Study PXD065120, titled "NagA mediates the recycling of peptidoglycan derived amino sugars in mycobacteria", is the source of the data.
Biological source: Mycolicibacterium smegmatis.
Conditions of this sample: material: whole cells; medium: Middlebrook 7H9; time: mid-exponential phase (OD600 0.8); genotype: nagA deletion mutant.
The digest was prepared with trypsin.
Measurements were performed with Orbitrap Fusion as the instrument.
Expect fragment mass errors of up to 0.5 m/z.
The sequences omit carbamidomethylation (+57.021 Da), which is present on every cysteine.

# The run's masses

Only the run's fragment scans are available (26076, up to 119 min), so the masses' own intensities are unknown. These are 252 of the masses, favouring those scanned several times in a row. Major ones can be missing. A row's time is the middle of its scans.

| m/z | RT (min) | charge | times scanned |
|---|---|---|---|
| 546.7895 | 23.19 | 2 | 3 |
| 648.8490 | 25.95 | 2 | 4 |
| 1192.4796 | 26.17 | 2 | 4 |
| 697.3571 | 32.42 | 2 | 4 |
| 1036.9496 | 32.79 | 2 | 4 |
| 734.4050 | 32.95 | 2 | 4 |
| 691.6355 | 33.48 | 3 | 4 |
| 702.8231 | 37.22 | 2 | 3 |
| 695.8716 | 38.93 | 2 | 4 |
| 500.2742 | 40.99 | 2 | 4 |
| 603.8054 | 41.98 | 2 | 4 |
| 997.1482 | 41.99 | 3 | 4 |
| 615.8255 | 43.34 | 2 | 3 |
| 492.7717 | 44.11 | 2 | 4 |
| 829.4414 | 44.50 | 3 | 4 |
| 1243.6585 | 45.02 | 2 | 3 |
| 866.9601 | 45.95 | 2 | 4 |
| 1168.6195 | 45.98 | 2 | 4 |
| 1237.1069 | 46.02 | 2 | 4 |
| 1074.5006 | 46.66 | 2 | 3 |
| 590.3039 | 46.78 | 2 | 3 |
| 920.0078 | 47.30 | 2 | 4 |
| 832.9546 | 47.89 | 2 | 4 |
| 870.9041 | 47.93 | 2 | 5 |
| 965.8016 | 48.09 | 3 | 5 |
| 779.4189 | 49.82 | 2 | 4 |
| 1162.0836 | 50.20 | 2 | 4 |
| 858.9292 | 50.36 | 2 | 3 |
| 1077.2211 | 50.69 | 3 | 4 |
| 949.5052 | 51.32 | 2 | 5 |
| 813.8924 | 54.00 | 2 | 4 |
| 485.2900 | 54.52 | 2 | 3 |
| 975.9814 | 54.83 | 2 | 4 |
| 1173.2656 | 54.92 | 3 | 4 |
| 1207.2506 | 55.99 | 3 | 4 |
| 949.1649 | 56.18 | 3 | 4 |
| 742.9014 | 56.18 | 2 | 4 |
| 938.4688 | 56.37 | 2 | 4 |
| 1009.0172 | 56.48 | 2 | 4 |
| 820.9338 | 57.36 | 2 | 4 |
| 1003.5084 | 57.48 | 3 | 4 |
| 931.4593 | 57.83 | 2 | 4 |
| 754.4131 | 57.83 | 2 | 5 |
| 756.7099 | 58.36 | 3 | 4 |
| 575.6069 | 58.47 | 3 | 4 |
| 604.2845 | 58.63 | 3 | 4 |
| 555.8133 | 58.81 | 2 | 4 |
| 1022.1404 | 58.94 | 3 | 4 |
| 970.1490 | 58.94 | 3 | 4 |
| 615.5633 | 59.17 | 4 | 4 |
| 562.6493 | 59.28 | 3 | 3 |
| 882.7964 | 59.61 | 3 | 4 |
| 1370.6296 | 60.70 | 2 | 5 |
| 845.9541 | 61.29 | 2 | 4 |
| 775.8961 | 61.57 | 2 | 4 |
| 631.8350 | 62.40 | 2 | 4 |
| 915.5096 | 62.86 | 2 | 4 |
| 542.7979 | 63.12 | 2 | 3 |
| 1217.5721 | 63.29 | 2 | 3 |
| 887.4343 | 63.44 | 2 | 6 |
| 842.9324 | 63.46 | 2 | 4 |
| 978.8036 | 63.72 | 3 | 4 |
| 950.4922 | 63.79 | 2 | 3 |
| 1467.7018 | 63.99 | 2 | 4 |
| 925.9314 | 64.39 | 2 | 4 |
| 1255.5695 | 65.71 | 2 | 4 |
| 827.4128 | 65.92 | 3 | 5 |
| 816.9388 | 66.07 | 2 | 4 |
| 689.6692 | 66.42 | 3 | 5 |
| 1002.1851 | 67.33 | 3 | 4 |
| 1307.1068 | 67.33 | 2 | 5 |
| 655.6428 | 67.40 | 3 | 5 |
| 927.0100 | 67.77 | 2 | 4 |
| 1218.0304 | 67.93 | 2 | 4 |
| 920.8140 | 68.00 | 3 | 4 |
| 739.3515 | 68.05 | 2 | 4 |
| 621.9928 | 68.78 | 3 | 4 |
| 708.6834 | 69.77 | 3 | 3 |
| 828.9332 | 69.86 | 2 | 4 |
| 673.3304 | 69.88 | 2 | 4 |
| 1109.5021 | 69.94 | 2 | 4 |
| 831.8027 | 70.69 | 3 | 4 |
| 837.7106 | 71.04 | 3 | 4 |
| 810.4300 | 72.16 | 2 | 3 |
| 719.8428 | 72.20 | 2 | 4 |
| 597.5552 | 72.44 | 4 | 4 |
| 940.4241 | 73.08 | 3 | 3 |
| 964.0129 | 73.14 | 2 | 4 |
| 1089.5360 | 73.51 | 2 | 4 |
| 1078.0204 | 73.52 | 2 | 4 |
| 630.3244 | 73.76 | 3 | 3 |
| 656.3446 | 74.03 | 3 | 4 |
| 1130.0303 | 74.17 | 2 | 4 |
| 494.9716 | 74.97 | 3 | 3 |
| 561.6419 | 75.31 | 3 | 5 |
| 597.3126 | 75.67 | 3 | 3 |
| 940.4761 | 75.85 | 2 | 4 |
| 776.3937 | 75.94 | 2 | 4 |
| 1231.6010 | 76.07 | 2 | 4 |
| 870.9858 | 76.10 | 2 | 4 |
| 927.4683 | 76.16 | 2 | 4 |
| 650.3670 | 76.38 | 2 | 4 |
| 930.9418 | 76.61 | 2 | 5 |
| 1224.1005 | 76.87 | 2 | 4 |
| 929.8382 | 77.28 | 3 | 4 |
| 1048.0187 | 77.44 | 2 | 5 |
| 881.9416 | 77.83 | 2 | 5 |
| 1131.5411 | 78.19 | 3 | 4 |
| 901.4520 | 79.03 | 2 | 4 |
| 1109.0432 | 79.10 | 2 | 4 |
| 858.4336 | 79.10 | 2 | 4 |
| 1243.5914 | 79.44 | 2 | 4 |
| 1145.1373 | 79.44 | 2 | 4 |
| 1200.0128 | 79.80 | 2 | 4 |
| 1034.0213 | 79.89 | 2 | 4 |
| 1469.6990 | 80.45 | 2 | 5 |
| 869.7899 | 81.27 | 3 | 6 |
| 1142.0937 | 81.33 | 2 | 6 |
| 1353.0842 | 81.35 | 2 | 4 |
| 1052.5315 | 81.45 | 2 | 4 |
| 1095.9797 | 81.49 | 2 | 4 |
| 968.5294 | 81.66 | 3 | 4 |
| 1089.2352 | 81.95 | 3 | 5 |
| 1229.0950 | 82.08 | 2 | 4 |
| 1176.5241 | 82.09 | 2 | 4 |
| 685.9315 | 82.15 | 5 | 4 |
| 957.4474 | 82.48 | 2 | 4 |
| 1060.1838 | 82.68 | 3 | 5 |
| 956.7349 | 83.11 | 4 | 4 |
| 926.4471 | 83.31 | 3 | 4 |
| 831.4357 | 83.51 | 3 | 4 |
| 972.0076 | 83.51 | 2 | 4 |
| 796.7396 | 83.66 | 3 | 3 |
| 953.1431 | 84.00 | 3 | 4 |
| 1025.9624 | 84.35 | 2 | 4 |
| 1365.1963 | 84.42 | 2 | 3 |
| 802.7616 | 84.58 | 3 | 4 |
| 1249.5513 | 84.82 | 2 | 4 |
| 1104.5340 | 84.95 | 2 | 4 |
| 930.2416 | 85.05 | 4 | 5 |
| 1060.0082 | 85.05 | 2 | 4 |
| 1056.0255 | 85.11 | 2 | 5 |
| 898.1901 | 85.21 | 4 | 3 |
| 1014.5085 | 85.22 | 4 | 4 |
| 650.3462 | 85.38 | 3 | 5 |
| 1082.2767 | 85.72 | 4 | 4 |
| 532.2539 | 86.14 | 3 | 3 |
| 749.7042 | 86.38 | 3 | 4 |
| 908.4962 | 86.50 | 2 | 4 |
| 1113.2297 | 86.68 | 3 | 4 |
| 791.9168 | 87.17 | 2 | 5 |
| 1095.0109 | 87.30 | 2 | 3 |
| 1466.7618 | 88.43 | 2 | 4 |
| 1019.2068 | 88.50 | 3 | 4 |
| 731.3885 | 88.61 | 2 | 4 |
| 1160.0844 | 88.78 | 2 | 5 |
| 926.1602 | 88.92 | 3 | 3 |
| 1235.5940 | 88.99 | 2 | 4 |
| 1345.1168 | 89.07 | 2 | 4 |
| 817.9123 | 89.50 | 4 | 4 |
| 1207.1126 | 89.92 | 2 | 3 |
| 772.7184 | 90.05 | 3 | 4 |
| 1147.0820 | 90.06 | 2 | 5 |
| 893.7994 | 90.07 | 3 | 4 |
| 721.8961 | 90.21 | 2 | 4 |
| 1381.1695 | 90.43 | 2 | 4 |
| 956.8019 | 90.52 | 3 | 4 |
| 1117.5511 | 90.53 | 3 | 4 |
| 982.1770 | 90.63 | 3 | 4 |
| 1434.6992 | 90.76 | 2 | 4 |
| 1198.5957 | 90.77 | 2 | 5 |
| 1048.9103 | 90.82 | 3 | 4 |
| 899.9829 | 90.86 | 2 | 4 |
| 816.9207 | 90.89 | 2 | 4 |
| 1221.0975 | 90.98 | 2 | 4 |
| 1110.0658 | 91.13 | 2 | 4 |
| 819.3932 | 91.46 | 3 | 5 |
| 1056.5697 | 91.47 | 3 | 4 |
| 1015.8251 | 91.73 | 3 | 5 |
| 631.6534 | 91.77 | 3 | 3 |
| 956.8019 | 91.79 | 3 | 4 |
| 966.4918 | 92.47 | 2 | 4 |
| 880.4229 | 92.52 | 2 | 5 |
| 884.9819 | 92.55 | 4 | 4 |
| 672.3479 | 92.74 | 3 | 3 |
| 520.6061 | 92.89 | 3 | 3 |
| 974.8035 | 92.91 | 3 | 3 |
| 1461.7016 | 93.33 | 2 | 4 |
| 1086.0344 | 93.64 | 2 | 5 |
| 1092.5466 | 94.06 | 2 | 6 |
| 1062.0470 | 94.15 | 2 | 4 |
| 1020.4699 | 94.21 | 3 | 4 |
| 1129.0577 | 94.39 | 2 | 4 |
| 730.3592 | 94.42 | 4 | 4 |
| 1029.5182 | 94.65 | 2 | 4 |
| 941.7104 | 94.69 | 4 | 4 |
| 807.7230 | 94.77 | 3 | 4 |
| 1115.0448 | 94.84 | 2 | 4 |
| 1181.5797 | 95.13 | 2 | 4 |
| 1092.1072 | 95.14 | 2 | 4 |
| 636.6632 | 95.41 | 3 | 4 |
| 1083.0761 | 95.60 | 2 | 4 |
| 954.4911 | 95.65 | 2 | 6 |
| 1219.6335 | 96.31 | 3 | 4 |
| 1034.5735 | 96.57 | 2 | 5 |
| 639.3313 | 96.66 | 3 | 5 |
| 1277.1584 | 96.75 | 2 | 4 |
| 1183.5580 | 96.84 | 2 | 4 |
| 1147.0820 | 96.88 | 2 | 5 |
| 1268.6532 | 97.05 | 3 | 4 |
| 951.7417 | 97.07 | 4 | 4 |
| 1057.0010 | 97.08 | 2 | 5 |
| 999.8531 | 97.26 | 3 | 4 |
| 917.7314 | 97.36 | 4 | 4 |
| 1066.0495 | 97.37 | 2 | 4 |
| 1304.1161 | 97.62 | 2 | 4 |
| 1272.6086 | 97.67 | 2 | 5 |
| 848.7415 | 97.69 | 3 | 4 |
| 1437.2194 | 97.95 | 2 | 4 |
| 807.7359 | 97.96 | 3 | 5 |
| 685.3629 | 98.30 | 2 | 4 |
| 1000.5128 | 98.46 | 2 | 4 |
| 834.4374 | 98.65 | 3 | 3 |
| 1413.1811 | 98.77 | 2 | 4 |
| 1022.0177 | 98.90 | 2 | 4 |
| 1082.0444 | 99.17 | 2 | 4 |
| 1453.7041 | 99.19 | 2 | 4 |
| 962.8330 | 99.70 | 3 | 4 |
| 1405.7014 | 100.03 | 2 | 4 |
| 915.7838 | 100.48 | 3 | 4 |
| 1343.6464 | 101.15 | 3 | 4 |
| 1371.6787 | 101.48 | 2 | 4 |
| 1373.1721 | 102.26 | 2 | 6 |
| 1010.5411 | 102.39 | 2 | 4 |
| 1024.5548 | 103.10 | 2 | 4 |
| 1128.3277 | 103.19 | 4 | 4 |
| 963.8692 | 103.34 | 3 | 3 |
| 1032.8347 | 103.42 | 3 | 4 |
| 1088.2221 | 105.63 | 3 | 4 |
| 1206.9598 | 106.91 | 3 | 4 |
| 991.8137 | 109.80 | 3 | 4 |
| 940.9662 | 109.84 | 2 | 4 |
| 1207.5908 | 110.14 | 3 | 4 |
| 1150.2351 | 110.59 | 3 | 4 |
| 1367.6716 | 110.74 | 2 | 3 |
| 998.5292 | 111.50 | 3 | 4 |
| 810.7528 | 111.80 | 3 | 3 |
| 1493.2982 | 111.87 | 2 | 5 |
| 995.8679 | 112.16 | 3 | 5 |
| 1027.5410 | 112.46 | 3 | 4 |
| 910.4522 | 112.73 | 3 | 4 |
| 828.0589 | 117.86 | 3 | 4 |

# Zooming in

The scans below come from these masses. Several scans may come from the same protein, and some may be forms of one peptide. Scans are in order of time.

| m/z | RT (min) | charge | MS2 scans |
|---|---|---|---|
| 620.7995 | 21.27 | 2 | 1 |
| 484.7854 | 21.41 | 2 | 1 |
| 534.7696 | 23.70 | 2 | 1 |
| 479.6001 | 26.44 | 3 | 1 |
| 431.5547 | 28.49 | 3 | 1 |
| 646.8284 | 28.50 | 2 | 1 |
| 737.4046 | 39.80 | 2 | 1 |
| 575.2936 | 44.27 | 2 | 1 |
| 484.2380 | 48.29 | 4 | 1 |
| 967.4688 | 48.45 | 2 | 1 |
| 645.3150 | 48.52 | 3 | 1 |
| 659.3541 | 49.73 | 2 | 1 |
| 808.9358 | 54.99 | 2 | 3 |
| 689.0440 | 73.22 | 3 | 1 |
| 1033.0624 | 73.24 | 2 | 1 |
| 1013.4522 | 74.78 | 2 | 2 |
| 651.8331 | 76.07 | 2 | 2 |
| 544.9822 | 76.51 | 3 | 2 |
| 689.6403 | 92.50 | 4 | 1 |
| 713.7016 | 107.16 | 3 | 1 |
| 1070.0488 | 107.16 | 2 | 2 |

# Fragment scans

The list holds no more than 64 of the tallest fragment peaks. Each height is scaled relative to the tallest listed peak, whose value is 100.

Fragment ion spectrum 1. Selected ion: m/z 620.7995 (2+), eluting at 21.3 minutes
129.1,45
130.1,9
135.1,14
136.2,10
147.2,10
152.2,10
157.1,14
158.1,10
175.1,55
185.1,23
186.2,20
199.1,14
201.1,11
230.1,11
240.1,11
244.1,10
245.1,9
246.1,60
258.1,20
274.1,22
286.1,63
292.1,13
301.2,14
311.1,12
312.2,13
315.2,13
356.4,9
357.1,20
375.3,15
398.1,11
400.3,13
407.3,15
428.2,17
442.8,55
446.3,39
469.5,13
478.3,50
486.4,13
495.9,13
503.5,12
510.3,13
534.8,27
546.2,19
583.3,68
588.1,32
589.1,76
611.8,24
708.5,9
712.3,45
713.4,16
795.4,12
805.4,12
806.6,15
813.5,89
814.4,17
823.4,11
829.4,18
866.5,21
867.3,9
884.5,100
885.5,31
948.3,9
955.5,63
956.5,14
Peptide candidates: {"GDLAATEHAEAR": "99%"}
Source protein: GatB/Yqey (MSMEI_6053, I7GG79)
Fragment ions:
  157.1 y1-H2O
  175.1 y1
  246.1 y2
  258.1 a3
  286.1 b3
  357.1 b4
  375.3 y3
  400.3 a5
  407.3 y7++
  428.2 b5
  442.8 y8++
  446.3 y4
  478.3 y9++
  534.8 y10++
  583.3 y5
  611.8 precursor-H2O++
  712.3 y6
  713.4 y6 isotope
  795.4 b8
  813.5 y7
  814.4 y7 isotope
  866.5 b9
  867.3 b9 isotope
  884.5 y8
  885.5 y8 isotope
  955.5 y9
  956.5 y9 isotope

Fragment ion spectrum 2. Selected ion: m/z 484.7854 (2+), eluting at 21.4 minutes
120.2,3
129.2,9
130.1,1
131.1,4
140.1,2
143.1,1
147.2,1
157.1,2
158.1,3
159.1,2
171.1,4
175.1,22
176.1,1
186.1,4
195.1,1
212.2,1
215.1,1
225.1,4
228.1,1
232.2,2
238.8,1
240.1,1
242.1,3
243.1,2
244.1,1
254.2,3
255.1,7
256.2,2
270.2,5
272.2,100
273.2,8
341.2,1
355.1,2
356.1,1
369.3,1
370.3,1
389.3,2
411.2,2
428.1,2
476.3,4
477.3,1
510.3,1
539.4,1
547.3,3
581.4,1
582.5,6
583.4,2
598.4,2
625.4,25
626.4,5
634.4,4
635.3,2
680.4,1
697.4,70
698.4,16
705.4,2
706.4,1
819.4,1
Peptide candidates: {"VGDRLVPGR": "65%", "VAVVGRDPR": "15%"}
More than one peptide fits the precursor and some of the fragments.
Source protein: Rifampin ADP-ribosyl transferase (MSMEI_1186, I7FXR4), if the peptide is right
Fragment ions under the best match:
  129.2 a2
  158.1 y1-NH3
  175.1 y1
  254.2 b3-H2O
  255.1 b3-NH3
  272.2 b3
  697.4 y6
  698.4 y6 isotope

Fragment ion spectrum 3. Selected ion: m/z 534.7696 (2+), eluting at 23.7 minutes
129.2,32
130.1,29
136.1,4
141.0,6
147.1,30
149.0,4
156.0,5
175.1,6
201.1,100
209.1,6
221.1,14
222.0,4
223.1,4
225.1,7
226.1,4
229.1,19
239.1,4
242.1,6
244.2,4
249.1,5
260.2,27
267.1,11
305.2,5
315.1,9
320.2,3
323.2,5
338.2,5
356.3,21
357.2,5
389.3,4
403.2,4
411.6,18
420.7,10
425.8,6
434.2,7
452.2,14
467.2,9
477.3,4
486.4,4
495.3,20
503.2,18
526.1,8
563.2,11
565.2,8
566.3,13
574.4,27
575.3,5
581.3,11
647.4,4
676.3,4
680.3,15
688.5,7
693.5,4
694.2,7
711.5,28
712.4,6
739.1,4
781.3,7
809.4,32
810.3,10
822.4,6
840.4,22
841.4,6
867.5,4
Peptide candidates: {"DIEHANELK": "99%"}
Source protein: Large ribosomal subunit protein bL9 (rplI, A0R7F6)
Fragment ions:
  129.2 y1-H2O
  147.1 y1
  201.1 a2
  229.1 b2
  242.1 y2-H2O
  260.2 y2
  356.3 y6++
  389.3 y3
  420.7 y7++
  467.2 a4
  495.3 b4
  503.2 y4
  566.3 b5
  574.4 y5
  575.3 y5 isotope
  680.3 b6
  711.5 y6
  712.4 y6 isotope
  781.3 a7
  809.4 b7
  810.3 b7 isotope
  822.4 y7-H2O
  840.4 y7
  841.4 y7 isotope

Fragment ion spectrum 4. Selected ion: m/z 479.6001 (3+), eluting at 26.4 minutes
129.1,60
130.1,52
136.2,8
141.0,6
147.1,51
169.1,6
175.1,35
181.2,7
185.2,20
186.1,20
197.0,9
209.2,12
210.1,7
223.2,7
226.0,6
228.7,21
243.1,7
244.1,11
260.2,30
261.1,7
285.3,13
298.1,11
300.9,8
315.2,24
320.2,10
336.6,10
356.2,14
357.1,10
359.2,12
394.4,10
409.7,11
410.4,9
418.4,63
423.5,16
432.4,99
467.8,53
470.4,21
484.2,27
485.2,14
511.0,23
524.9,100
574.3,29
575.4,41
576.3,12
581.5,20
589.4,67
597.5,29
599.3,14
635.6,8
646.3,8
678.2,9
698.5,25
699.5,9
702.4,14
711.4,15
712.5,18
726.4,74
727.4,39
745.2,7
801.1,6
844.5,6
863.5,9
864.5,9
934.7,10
Against scan 3, this peptide measures about 368.25 Da heavier. The peaks in common include scan 3's y1, y2, y5, y6 and y6++. Shifted by that mass: that scan's b2 to 597.5 (b5 here), b4 to 863.5 (b7 here).
Peptide candidates: {"VIRDIEHANELK": "99%"}
Source protein: Large ribosomal subunit protein bL9 (rplI, A0R7F6)
Fragment ions:
  129.1 y1-H2O
  147.1 y1
  185.2 a2 or b3++
  260.2 y2
  356.2 y6++
  423.5 b7-H2O++
  432.4 b7++
  467.8 b8++
  484.2 b4
  524.9 b9++
  574.3 y5
  589.4 b10++
  597.5 b5
  646.3 b11++
  711.4 y6
  726.4 b6
  727.4 b6 isotope
  863.5 b7

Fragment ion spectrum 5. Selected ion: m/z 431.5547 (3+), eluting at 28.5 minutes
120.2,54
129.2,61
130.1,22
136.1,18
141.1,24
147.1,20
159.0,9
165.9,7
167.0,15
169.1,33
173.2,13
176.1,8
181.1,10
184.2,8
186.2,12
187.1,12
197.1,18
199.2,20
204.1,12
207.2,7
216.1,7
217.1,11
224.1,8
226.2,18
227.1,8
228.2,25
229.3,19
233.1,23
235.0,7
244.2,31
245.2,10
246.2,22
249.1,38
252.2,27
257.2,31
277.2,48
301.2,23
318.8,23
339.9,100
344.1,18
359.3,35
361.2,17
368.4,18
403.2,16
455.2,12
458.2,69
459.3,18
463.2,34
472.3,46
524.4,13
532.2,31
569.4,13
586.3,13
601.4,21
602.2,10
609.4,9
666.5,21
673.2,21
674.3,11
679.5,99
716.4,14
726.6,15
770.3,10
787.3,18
Peptide candidates: {"APSLHNSQPWR": "99%"}
Source protein: Uncharacterized protein (MSMEI_3860, I7FNN4)
Fragment ions:
  141.1 a2
  159.0 Imm-W
  169.1 b2
  228.2 a3
  344.1 y2-NH3
  361.2 y2
  458.2 y3
  459.3 y3 isotope
  463.2 y7++
  586.3 y4
  673.2 y5
  674.3 y5 isotope
  787.3 y6

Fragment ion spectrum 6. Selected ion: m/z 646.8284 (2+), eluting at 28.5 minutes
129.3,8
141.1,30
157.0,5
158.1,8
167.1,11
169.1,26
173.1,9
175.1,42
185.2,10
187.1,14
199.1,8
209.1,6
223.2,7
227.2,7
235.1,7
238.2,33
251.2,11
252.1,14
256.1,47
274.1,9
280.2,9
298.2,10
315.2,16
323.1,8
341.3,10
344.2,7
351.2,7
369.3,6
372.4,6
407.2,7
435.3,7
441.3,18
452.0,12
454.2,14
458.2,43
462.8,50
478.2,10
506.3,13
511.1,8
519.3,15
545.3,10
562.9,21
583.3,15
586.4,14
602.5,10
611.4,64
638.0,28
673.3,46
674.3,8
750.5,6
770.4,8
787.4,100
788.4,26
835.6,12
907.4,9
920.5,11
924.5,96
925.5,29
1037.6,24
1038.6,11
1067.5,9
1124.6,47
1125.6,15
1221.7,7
The same neutral mass as scan 5, at another charge and at about the same time. The peaks in common include that scan's b2, y3, y4, y5, y6 and y7++.
Peptide candidates: {"APSLHNSQPWR": "99%"}
Source protein: Uncharacterized protein (MSMEI_3860, I7FNN4)
Fragment ions:
  141.1 a2
  157.0 y1-H2O
  158.1 y1-NH3
  169.1 b2
  175.1 y1
  238.2 b3-H2O
  256.1 b3
  341.3 a4
  344.2 y2-NH3
  351.2 b4-H2O
  369.3 b4
  441.3 y3-NH3
  458.2 y3
  462.8 y7++
  506.3 b5
  519.3 y8++
  562.9 y9++
  586.4 y4
  611.4 y10++
  638.0 precursor-H2O++
  673.3 y5
  674.3 y5 isotope
  770.4 y6-NH3
  787.4 y6
  788.4 y6 isotope
  907.4 y7-NH3
  924.5 y7
  925.5 y7 isotope
  1037.6 y8
  1038.6 y8 isotope
  1124.6 y9
  1125.6 y9 isotope
  1221.7 y10

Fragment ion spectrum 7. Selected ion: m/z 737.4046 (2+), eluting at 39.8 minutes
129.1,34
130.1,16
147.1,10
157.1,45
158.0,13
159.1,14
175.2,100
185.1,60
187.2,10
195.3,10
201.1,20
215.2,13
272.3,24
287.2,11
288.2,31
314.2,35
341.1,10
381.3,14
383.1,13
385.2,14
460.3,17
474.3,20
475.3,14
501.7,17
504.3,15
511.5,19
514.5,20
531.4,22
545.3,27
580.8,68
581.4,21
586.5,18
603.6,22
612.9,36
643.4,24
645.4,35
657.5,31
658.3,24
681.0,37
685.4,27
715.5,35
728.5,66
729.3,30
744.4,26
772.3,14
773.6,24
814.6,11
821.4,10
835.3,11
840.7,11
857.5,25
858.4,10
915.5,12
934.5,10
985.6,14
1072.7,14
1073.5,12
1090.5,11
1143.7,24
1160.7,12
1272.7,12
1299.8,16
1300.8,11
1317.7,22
Peptide candidates: {"LAEASQLTESLRR": "99%"}
Source protein: Uncharacterized protein (MSMEI_3860, I7FNN4)
Fragment ions:
  157.1 a2
  175.2 y1
  185.1 b2
  314.2 b3
  381.3 y6++
  385.2 b4
  531.4 y4
  545.3 y9++
  580.8 y10++
  643.4 y5-NH3
  645.4 y11++
  681.0 y12++
  685.4 a7
  728.5 precursor-H2O++
  729.3 precursor-NH3++
  744.4 y6-NH3
  915.5 a9
  985.6 y8-NH3
  1143.7 b11 or y10-NH3
  1160.7 y10
  1272.7 y11-NH3
  1299.8 b12
  1300.8 b12 isotope

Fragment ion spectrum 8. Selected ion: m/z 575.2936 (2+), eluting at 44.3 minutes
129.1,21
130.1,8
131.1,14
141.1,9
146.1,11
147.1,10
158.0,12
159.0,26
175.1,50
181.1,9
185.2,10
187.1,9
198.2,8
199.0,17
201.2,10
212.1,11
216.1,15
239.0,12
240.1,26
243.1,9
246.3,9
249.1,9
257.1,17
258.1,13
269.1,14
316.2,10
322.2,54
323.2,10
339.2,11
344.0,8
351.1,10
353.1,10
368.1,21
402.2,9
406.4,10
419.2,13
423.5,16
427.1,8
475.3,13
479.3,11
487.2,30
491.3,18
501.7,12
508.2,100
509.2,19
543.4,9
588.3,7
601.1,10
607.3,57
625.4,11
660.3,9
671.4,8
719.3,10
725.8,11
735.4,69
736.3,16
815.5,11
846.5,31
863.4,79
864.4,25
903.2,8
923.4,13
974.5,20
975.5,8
Peptide candidates: {"ASQQQVWFR": "99%"}
Source protein: Acyl-CoA thioesterase 2 (tesB, A0QWG9)
Fragment ions:
  131.1 a2
  141.1 b2-H2O
  175.1 y1
  269.1 b3-H2O
  322.2 y2
  491.3 y3-NH3
  508.2 y3
  509.2 y3 isotope
  543.4 b5
  607.3 y4
  625.4 b6-NH3
  735.4 y5
  736.3 y5 isotope
  846.5 y6-NH3
  863.4 y6
  864.4 y6 isotope
  974.5 y7-NH3

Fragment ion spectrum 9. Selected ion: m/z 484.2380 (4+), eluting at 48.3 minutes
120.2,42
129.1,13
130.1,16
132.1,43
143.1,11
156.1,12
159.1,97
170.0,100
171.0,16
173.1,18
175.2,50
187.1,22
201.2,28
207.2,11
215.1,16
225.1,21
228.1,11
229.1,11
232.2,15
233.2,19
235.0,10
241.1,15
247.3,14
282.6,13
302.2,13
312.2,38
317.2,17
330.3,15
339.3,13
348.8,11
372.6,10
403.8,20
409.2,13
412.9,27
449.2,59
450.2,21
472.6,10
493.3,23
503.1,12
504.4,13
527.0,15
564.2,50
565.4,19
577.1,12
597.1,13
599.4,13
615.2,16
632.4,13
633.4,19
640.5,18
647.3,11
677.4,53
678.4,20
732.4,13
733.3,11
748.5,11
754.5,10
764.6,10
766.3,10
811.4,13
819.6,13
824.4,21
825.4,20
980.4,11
Peptide candidates: {"WVDHGTSVDLFLDHHR": "99%"}
Source protein: Uncharacterized protein (MSMEI_3860, I7FNN4)
Fragment ions:
  120.2 Imm-F
  159.1 Imm-W
  175.2 y1
  225.1 y3++
  312.2 y2
  339.3 y5++
  348.8 b6++
  449.2 y3
  450.2 y3 isotope
  527.0 y8++
  564.2 y4
  565.4 y4 isotope
  677.4 y5
  678.4 y5 isotope
  824.4 y6

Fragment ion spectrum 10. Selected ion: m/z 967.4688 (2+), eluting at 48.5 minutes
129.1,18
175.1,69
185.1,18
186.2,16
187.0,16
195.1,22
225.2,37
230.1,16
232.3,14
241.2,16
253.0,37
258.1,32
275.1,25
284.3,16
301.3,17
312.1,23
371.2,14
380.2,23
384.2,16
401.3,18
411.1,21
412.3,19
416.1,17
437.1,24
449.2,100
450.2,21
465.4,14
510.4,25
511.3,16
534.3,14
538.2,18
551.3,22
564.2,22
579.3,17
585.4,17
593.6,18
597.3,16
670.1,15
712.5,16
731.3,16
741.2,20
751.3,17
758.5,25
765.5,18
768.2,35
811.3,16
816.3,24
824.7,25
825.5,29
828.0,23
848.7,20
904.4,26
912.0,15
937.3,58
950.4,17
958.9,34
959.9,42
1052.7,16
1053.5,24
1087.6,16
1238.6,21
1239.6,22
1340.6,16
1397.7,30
The same neutral mass as scan 9, in a different charge state and at about the same time. The peaks in common include that scan's y1, y2, y3 and y4.
Peptide candidates: {"WVDHGTSVDLFLDHHR": "99%"}
Source protein: Uncharacterized protein (MSMEI_3860, I7FNN4)
Fragment ions:
  175.1 y1
  258.1 a2
  312.1 y2
  449.2 y3
  450.2 y3 isotope
  538.2 b4
  564.2 y4
  937.3 y7
  958.9 precursor-H2O++
  1052.7 y8
  1238.6 y10
  1239.6 b11-H2O

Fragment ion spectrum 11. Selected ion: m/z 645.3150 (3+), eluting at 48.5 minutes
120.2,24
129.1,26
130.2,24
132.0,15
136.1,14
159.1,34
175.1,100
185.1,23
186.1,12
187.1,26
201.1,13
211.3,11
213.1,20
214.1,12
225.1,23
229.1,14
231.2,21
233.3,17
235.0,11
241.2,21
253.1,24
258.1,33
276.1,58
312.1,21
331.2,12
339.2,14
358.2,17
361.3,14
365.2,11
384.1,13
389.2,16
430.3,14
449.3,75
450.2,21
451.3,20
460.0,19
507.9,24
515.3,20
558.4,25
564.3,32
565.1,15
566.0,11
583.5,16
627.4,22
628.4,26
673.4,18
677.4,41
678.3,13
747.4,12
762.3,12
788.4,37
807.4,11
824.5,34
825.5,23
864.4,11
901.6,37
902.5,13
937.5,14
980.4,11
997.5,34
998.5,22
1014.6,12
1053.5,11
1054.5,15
Same neutral mass as scan 10, at another charge and at about the same time. Shared peaks include that scan's y1, y2, y3, y4 and y7.
Peptide candidates: {"WVDHGTSVDLFLDHHR": "90%"}
Source protein: Uncharacterized protein (MSMEI_3860, I7FNN4)
Fragment ions:
  120.2 Imm-F
  159.1 Imm-W
  175.1 y1
  225.1 y3++
  258.1 a2
  312.1 y2
  339.2 y5++
  449.3 y3
  450.2 y3 isotope
  564.3 y4
  565.1 y4 isotope
  677.4 y5
  678.3 y5 isotope
  807.4 y6-NH3
  824.5 y6
  825.5 y6 isotope
  864.4 b8-H2O
  937.5 y7
  997.5 b9
  998.5 b9 isotope

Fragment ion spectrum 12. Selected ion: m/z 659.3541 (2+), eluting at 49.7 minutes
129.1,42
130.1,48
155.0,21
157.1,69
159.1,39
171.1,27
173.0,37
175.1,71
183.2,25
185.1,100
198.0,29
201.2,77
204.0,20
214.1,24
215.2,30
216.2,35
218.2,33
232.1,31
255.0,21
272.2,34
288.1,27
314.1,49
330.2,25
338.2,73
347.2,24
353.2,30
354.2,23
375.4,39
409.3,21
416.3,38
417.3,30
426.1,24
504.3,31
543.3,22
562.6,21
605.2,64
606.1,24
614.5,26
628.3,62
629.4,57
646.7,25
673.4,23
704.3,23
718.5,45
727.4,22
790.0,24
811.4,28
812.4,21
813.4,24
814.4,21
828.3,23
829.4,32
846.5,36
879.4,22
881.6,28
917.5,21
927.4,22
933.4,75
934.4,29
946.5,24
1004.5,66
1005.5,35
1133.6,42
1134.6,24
Compared with scan 7, this peptide measures about 156.10 Da lighter. Recurring here: that scan's b2, b3 and y1. Moved by the same mass: that scan's y4 to 375.4 (y3 here), y10 to 1004.5 (y9 here).
Peptide candidates: {"LAEASQLTESLR": "99%"}
Source protein: Uncharacterized protein (MSMEI_3860, I7FNN4)
Fragment ions:
  157.1 a2 or y1-H2O
  175.1 y1
  185.1 b2
  288.1 y2
  314.1 b3
  375.4 y3
  504.3 y4
  605.2 y5
  606.1 y5 isotope
  718.5 y6
  846.5 y7
  933.4 y8
  934.4 y8 isotope
  1004.5 y9
  1005.5 y9 isotope
  1133.6 y10
  1134.6 y10 isotope

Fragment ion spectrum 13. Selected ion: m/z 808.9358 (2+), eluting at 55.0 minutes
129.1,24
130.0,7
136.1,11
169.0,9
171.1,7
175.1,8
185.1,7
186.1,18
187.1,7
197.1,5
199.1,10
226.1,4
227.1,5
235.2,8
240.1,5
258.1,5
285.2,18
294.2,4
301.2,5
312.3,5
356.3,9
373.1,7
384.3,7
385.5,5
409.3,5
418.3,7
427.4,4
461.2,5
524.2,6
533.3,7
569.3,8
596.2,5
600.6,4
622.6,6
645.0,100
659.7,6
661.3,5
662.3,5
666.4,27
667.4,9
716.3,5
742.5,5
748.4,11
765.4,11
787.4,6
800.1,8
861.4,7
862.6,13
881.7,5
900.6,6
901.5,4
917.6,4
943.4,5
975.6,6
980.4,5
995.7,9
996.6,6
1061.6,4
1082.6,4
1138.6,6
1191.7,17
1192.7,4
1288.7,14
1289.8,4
Peptide candidates: {"IGSAPPVDDVPPVTPR": "99%"}
Source protein: Uncharacterized protein (MSMEI_3860, I7FNN4)
Fragment ions:
  171.1 b2
  175.1 y1
  240.1 b3-H2O
  258.1 b3
  301.2 a4
  356.3 y3-NH3
  373.1 y3
  569.3 y5
  645.0 y12++
  666.4 y6
  667.4 y6 isotope
  748.4 y7-NH3
  765.4 y7
  800.1 precursor-H2O++
  862.6 y8-H2O
  995.7 y9
  996.6 y9 isotope
  1191.7 y11
  1192.7 y11 isotope
  1288.7 y12
  1289.8 y12 isotope

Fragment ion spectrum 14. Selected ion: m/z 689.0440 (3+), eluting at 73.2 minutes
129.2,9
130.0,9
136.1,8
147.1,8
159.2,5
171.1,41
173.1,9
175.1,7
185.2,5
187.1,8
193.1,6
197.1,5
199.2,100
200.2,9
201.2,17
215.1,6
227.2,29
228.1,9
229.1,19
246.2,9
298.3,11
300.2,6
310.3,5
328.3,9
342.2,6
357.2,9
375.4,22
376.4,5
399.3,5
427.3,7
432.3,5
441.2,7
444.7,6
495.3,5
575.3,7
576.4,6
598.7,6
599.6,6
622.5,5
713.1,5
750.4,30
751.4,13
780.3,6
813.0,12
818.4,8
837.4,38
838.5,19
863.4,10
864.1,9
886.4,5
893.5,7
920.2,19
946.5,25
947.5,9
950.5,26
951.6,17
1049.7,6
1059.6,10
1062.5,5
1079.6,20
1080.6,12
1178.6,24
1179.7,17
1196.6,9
Peptide candidates: {"LILTAEVEHLGAAGDTVEVK": "99%"}
Source protein: Large ribosomal subunit protein bL9 (rplI, A0R7F6)
Fragment ions:
  129.2 y1-H2O
  130.0 y1-NH3
  147.1 y1
  171.1 b3++
  199.2 a2
  227.2 b2
  246.2 y2
  357.2 y3-H2O
  375.4 y3
  376.4 y3 isotope
  441.2 b4
  575.3 y5
  598.7 y12++
  713.1 y14++
  813.0 y16++
  818.4 y8
  837.4 b17-H2O++ or b17-NH3++
  863.4 y17++
  920.2 y18++
  946.5 y10
  947.5 y10 isotope
  1059.6 y11
  1178.6 y12-H2O
  1179.7 y12-H2O isotope
  1196.6 y12

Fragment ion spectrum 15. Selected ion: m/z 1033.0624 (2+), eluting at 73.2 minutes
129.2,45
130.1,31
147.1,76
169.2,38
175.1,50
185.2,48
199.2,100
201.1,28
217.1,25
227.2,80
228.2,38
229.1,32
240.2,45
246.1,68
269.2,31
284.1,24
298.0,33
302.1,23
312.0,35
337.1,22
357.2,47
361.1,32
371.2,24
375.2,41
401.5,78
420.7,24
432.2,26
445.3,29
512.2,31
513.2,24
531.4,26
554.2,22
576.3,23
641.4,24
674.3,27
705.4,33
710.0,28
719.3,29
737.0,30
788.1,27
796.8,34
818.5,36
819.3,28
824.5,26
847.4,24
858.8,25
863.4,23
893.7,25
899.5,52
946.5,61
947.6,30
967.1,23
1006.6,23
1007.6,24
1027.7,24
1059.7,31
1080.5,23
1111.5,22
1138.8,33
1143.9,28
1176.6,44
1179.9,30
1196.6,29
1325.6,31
Same neutral mass as scan 14, at another charge and at about the same time. The peaks in common include that scan's y1, y2, y3, y8, y10, y11, y12 and y17++.
Peptide candidates: {"LILTAEVEHLGAAGDTVEVK": "99%"}
Source protein: Large ribosomal subunit protein bL9 (rplI, A0R7F6)
Fragment ions:
  147.1 y1
  199.2 a2
  227.2 b2
  246.1 y2
  375.2 y3
  641.4 b6
  818.5 y8
  863.4 y17++
  946.5 y10
  947.6 y10 isotope
  1006.6 b9
  1059.7 y11
  1176.6 b11
  1196.6 y12
  1325.6 y13

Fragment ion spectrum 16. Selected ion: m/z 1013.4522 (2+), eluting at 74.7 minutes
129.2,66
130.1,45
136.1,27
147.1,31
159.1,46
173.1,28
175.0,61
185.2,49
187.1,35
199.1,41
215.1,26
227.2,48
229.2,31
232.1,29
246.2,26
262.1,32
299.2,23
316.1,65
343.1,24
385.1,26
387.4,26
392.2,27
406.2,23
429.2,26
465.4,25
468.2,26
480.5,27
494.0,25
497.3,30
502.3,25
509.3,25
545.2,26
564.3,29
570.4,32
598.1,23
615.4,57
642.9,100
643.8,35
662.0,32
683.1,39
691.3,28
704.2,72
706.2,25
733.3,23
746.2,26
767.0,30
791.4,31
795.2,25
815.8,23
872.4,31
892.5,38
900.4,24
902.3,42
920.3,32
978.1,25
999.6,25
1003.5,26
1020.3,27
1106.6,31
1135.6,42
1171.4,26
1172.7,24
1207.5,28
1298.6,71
Peptide candidates: {"ADEWLLYDQTSPSACGGR": "99%"}
Source protein: Acyl-CoA thioesterase 2 (tesB, A0QWG9)
Fragment ions:
  136.1 Imm-Y
  175.0 y1
  187.1 b2
  215.1 y2-NH3
  232.1 y2
  316.1 b3
  502.3 b4
  615.4 b5
  704.2 y7
  706.2 y13++
  791.4 y8
  892.5 y9
  920.3 y16++
  978.1 y17++
  1003.5 y10-NH3
  1020.3 y10
  1135.6 y11
  1298.6 y12

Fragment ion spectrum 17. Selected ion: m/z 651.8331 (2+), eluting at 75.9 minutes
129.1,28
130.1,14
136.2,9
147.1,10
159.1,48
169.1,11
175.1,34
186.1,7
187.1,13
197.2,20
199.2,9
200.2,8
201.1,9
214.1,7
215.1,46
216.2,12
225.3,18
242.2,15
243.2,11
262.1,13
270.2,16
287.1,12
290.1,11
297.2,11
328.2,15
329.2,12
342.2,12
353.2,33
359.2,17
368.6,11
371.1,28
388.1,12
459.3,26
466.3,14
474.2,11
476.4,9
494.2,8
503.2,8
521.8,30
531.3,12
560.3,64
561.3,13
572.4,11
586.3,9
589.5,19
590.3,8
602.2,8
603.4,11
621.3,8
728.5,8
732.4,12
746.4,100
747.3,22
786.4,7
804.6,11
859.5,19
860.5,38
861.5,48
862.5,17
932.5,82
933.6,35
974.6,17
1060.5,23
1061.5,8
Peptide candidates: {"ELQWWTANVR": "99%"}
Source protein: Uncharacterized protein (MSMEI_3860, I7FNN4)
Fragment ions:
  159.1 Imm-W
  175.1 y1
  215.1 a2
  353.2 b3-H2O
  371.1 b3
  388.1 y3
  459.3 y4
  560.3 y5
  561.3 y5 isotope
  746.4 y6
  747.3 y6 isotope
  932.5 y7
  933.6 y7 isotope
  1060.5 y8
  1061.5 y8 isotope

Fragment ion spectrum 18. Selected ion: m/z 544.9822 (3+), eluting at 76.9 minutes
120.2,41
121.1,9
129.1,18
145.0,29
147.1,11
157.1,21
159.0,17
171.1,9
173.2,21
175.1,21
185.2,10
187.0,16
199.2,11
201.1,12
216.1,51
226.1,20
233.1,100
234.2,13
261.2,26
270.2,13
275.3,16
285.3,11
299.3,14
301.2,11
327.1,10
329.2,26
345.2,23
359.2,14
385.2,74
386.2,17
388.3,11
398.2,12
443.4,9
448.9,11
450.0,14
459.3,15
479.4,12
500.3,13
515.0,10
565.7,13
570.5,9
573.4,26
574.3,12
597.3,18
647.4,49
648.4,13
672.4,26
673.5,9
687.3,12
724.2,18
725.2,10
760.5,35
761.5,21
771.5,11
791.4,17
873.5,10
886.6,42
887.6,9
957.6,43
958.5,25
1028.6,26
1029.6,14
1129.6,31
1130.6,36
Peptide candidates: {"LFGSVTAADVVNAIKK": "99%"}
Source protein: Large ribosomal subunit protein bL9 (rplI, A0R7F6)
Fragment ions:
  120.2 Imm-F
  129.1 y1-H2O
  147.1 y1
  233.1 a2
  261.2 b2
  275.3 y2
  388.3 y3
  459.3 y4
  479.4 y9++
  515.0 y10++
  573.4 y5
  574.3 y5 isotope
  672.4 y6
  673.5 y6 isotope
  760.5 y15++
  771.5 y7
  886.6 y8
  887.6 y8 isotope
  957.6 y9
  958.5 y9 isotope
  1028.6 y10
  1029.6 y10 isotope
  1129.6 y11

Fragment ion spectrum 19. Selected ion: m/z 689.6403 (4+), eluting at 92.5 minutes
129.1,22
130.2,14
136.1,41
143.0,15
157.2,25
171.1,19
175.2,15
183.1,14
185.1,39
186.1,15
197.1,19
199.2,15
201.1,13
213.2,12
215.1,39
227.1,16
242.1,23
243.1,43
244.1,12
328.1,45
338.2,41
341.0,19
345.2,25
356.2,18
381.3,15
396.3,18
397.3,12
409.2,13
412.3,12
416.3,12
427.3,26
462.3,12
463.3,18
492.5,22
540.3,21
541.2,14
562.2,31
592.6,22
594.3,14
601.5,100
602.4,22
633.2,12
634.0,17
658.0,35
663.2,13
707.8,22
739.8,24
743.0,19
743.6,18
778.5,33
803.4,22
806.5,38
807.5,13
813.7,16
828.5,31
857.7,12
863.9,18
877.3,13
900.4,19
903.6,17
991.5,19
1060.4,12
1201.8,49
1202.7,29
Peptide candidates: {"ELLAIPDDYAVAAVLPLGKPVHQPTK": "99%"}
Source protein: Nitroreductase (MSMEI_5022, I7GDL6)
Fragment ions:
  129.1 y1-H2O
  136.1 Imm-Y
  215.1 a2
  243.1 b2
  328.1 a3
  338.2 b3-H2O
  345.2 y3
  356.2 b3
  427.3 b4
  540.3 b5
  601.5 y11++
  658.0 y12++
  707.8 y13++
  739.8 y21+++
  743.0 y14++
  778.5 y15++
  806.5 y7
  807.5 y7 isotope
  863.9 y17++
  991.5 y9
  1060.4 y20++
  1201.8 y11
  1202.7 y11 isotope

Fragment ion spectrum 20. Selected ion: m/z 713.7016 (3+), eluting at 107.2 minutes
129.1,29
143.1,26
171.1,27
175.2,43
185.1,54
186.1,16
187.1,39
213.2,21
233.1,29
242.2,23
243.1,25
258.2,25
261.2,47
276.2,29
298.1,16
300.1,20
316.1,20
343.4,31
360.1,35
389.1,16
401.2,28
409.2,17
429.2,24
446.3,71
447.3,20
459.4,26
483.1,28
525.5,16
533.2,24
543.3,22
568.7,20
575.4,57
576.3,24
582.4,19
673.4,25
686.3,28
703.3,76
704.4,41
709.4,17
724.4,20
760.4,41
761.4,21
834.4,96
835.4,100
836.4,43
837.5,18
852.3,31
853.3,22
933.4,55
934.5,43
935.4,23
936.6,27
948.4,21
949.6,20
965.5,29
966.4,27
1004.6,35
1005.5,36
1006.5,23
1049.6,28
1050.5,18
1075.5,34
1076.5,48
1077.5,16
Peptide candidates: {"IFNQYGELVAAVMQEGLTR": "99%"}
Source protein: Acyl-CoA thioesterase 2 (tesB, A0QWG9)
Fragment ions:
  175.2 y1
  233.1 a2
  243.1 b2-H2O
  258.2 y2-H2O
  261.2 b2
  276.2 y2
  389.1 y3
  446.3 y4
  447.3 y4 isotope
  533.2 b9++
  575.4 y5
  576.3 y5 isotope
  686.3 y6-NH3
  703.3 y6
  704.4 y6 isotope
  709.4 y13++
  834.4 y7
  852.3 b7
  933.4 y8
  965.5 b8
  1004.6 y9
  1075.5 y10

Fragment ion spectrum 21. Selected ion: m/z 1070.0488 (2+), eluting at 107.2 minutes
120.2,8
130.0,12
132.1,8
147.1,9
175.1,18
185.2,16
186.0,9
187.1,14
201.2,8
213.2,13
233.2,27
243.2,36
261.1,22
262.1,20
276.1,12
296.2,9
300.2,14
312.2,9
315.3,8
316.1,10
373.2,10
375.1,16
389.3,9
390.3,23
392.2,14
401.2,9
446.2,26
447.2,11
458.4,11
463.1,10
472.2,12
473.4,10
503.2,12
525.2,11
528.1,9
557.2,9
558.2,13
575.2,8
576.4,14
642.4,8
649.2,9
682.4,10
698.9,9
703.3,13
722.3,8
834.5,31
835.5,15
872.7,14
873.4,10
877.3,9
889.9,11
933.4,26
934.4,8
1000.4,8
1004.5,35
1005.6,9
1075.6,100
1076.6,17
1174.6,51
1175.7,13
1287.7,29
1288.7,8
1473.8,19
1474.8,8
Same neutral mass as scan 20, in a different charge state and at about the same time. Shared peaks include scan 20's y3, y4, y5, y6, y7, y8, y9 and y10.
Peptide candidates: {"IFNQYGELVAAVMQEGLTR": "99%"}
Source protein: Acyl-CoA thioesterase 2 (tesB, A0QWG9)
Fragment ions:
  120.2 Imm-F
  175.1 y1
  233.2 a2
  243.2 b2-H2O
  261.1 b2
  276.1 y2
  375.1 b3
  389.3 y3
  446.2 y4
  447.2 y4 isotope
  503.2 b4
  575.2 y5
  649.2 b5-NH3
  703.3 y6
  834.5 y7
  835.5 y7 isotope
  933.4 y8
  934.4 y8 isotope
  1004.5 y9
  1005.6 y9 isotope
  1075.6 y10
  1076.6 y10 isotope
  1174.6 y11
  1175.7 y11 isotope
  1287.7 y12
  1288.7 y12 isotope
  1473.8 y14
  1474.8 y14 isotope

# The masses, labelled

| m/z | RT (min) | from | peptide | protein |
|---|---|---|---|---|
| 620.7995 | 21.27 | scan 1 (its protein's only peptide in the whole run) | GDLAATEHAEAR | GatB/Yqey (I7GG79) (rests on one peptide) |
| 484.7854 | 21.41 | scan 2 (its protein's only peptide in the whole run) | VGDRLVPGR (uncertain) | Rifampin ADP-ribosyl transferase (I7FXR4), if the peptide is right (rests on one peptide) |
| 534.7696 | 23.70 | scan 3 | DIEHANELK | rplI |
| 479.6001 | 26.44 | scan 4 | VIRDIEHANELK | rplI |
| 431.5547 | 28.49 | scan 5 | APSLHNSQPWR | Uncharacterized protein (I7FNN4) |
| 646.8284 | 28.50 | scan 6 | APSLHNSQPWR | Uncharacterized protein (I7FNN4) |
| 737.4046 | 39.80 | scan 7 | LAEASQLTESLRR | Uncharacterized protein (I7FNN4) |
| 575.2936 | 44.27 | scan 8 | ASQQQVWFR | tesB |
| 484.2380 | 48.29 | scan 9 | WVDHGTSVDLFLDHHR | Uncharacterized protein (I7FNN4) |
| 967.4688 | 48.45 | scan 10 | WVDHGTSVDLFLDHHR | Uncharacterized protein (I7FNN4) |
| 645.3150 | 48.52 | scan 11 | WVDHGTSVDLFLDHHR | Uncharacterized protein (I7FNN4) |
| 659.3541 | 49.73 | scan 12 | LAEASQLTESLR | Uncharacterized protein (I7FNN4) |
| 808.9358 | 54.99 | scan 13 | IGSAPPVDDVPPVTPR | Uncharacterized protein (I7FNN4) |
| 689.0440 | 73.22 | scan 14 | LILTAEVEHLGAAGDTVEVK | rplI |
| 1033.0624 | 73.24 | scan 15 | LILTAEVEHLGAAGDTVEVK | rplI |
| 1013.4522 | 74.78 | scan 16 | ADEWLLYDQTSPSACGGR | tesB |
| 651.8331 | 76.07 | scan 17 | ELQWWTANVR | Uncharacterized protein (I7FNN4) |
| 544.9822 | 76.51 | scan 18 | LFGSVTAADVVNAIKK | rplI |
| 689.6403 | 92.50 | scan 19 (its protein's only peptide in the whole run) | ELLAIPDDYAVAAVLPLGKPVHQPTK | Nitroreductase (I7GDL6) (rests on one peptide) |
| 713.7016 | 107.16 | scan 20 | IFNQYGELVAAVMQEGLTR | tesB |
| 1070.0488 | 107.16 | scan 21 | IFNQYGELVAAVMQEGLTR | tesB |

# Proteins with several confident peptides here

- Scans 3, 4, 14, 15 and 18: 4 peptides of Large ribosomal subunit protein bL9 (rplI, A0R7F6). These scans cover residues 3-22, 58-69 and 91-106 of its 151 residues.
- Scans 5, 6, 7, 9, 10, 11, 12, 13 and 17: 6 peptides of Uncharacterized protein (MSMEI_3860, I7FNN4). These scans cover residues 21-47, 162-174, 182-191 and 301-316 of its 327 residues.
- Scans 8, 16, 20 and 21: 3 peptides of Acyl-CoA thioesterase 2 (tesB, A0QWG9). These scans cover residues 165-173, 229-246 and 253-271 of its 283 residues.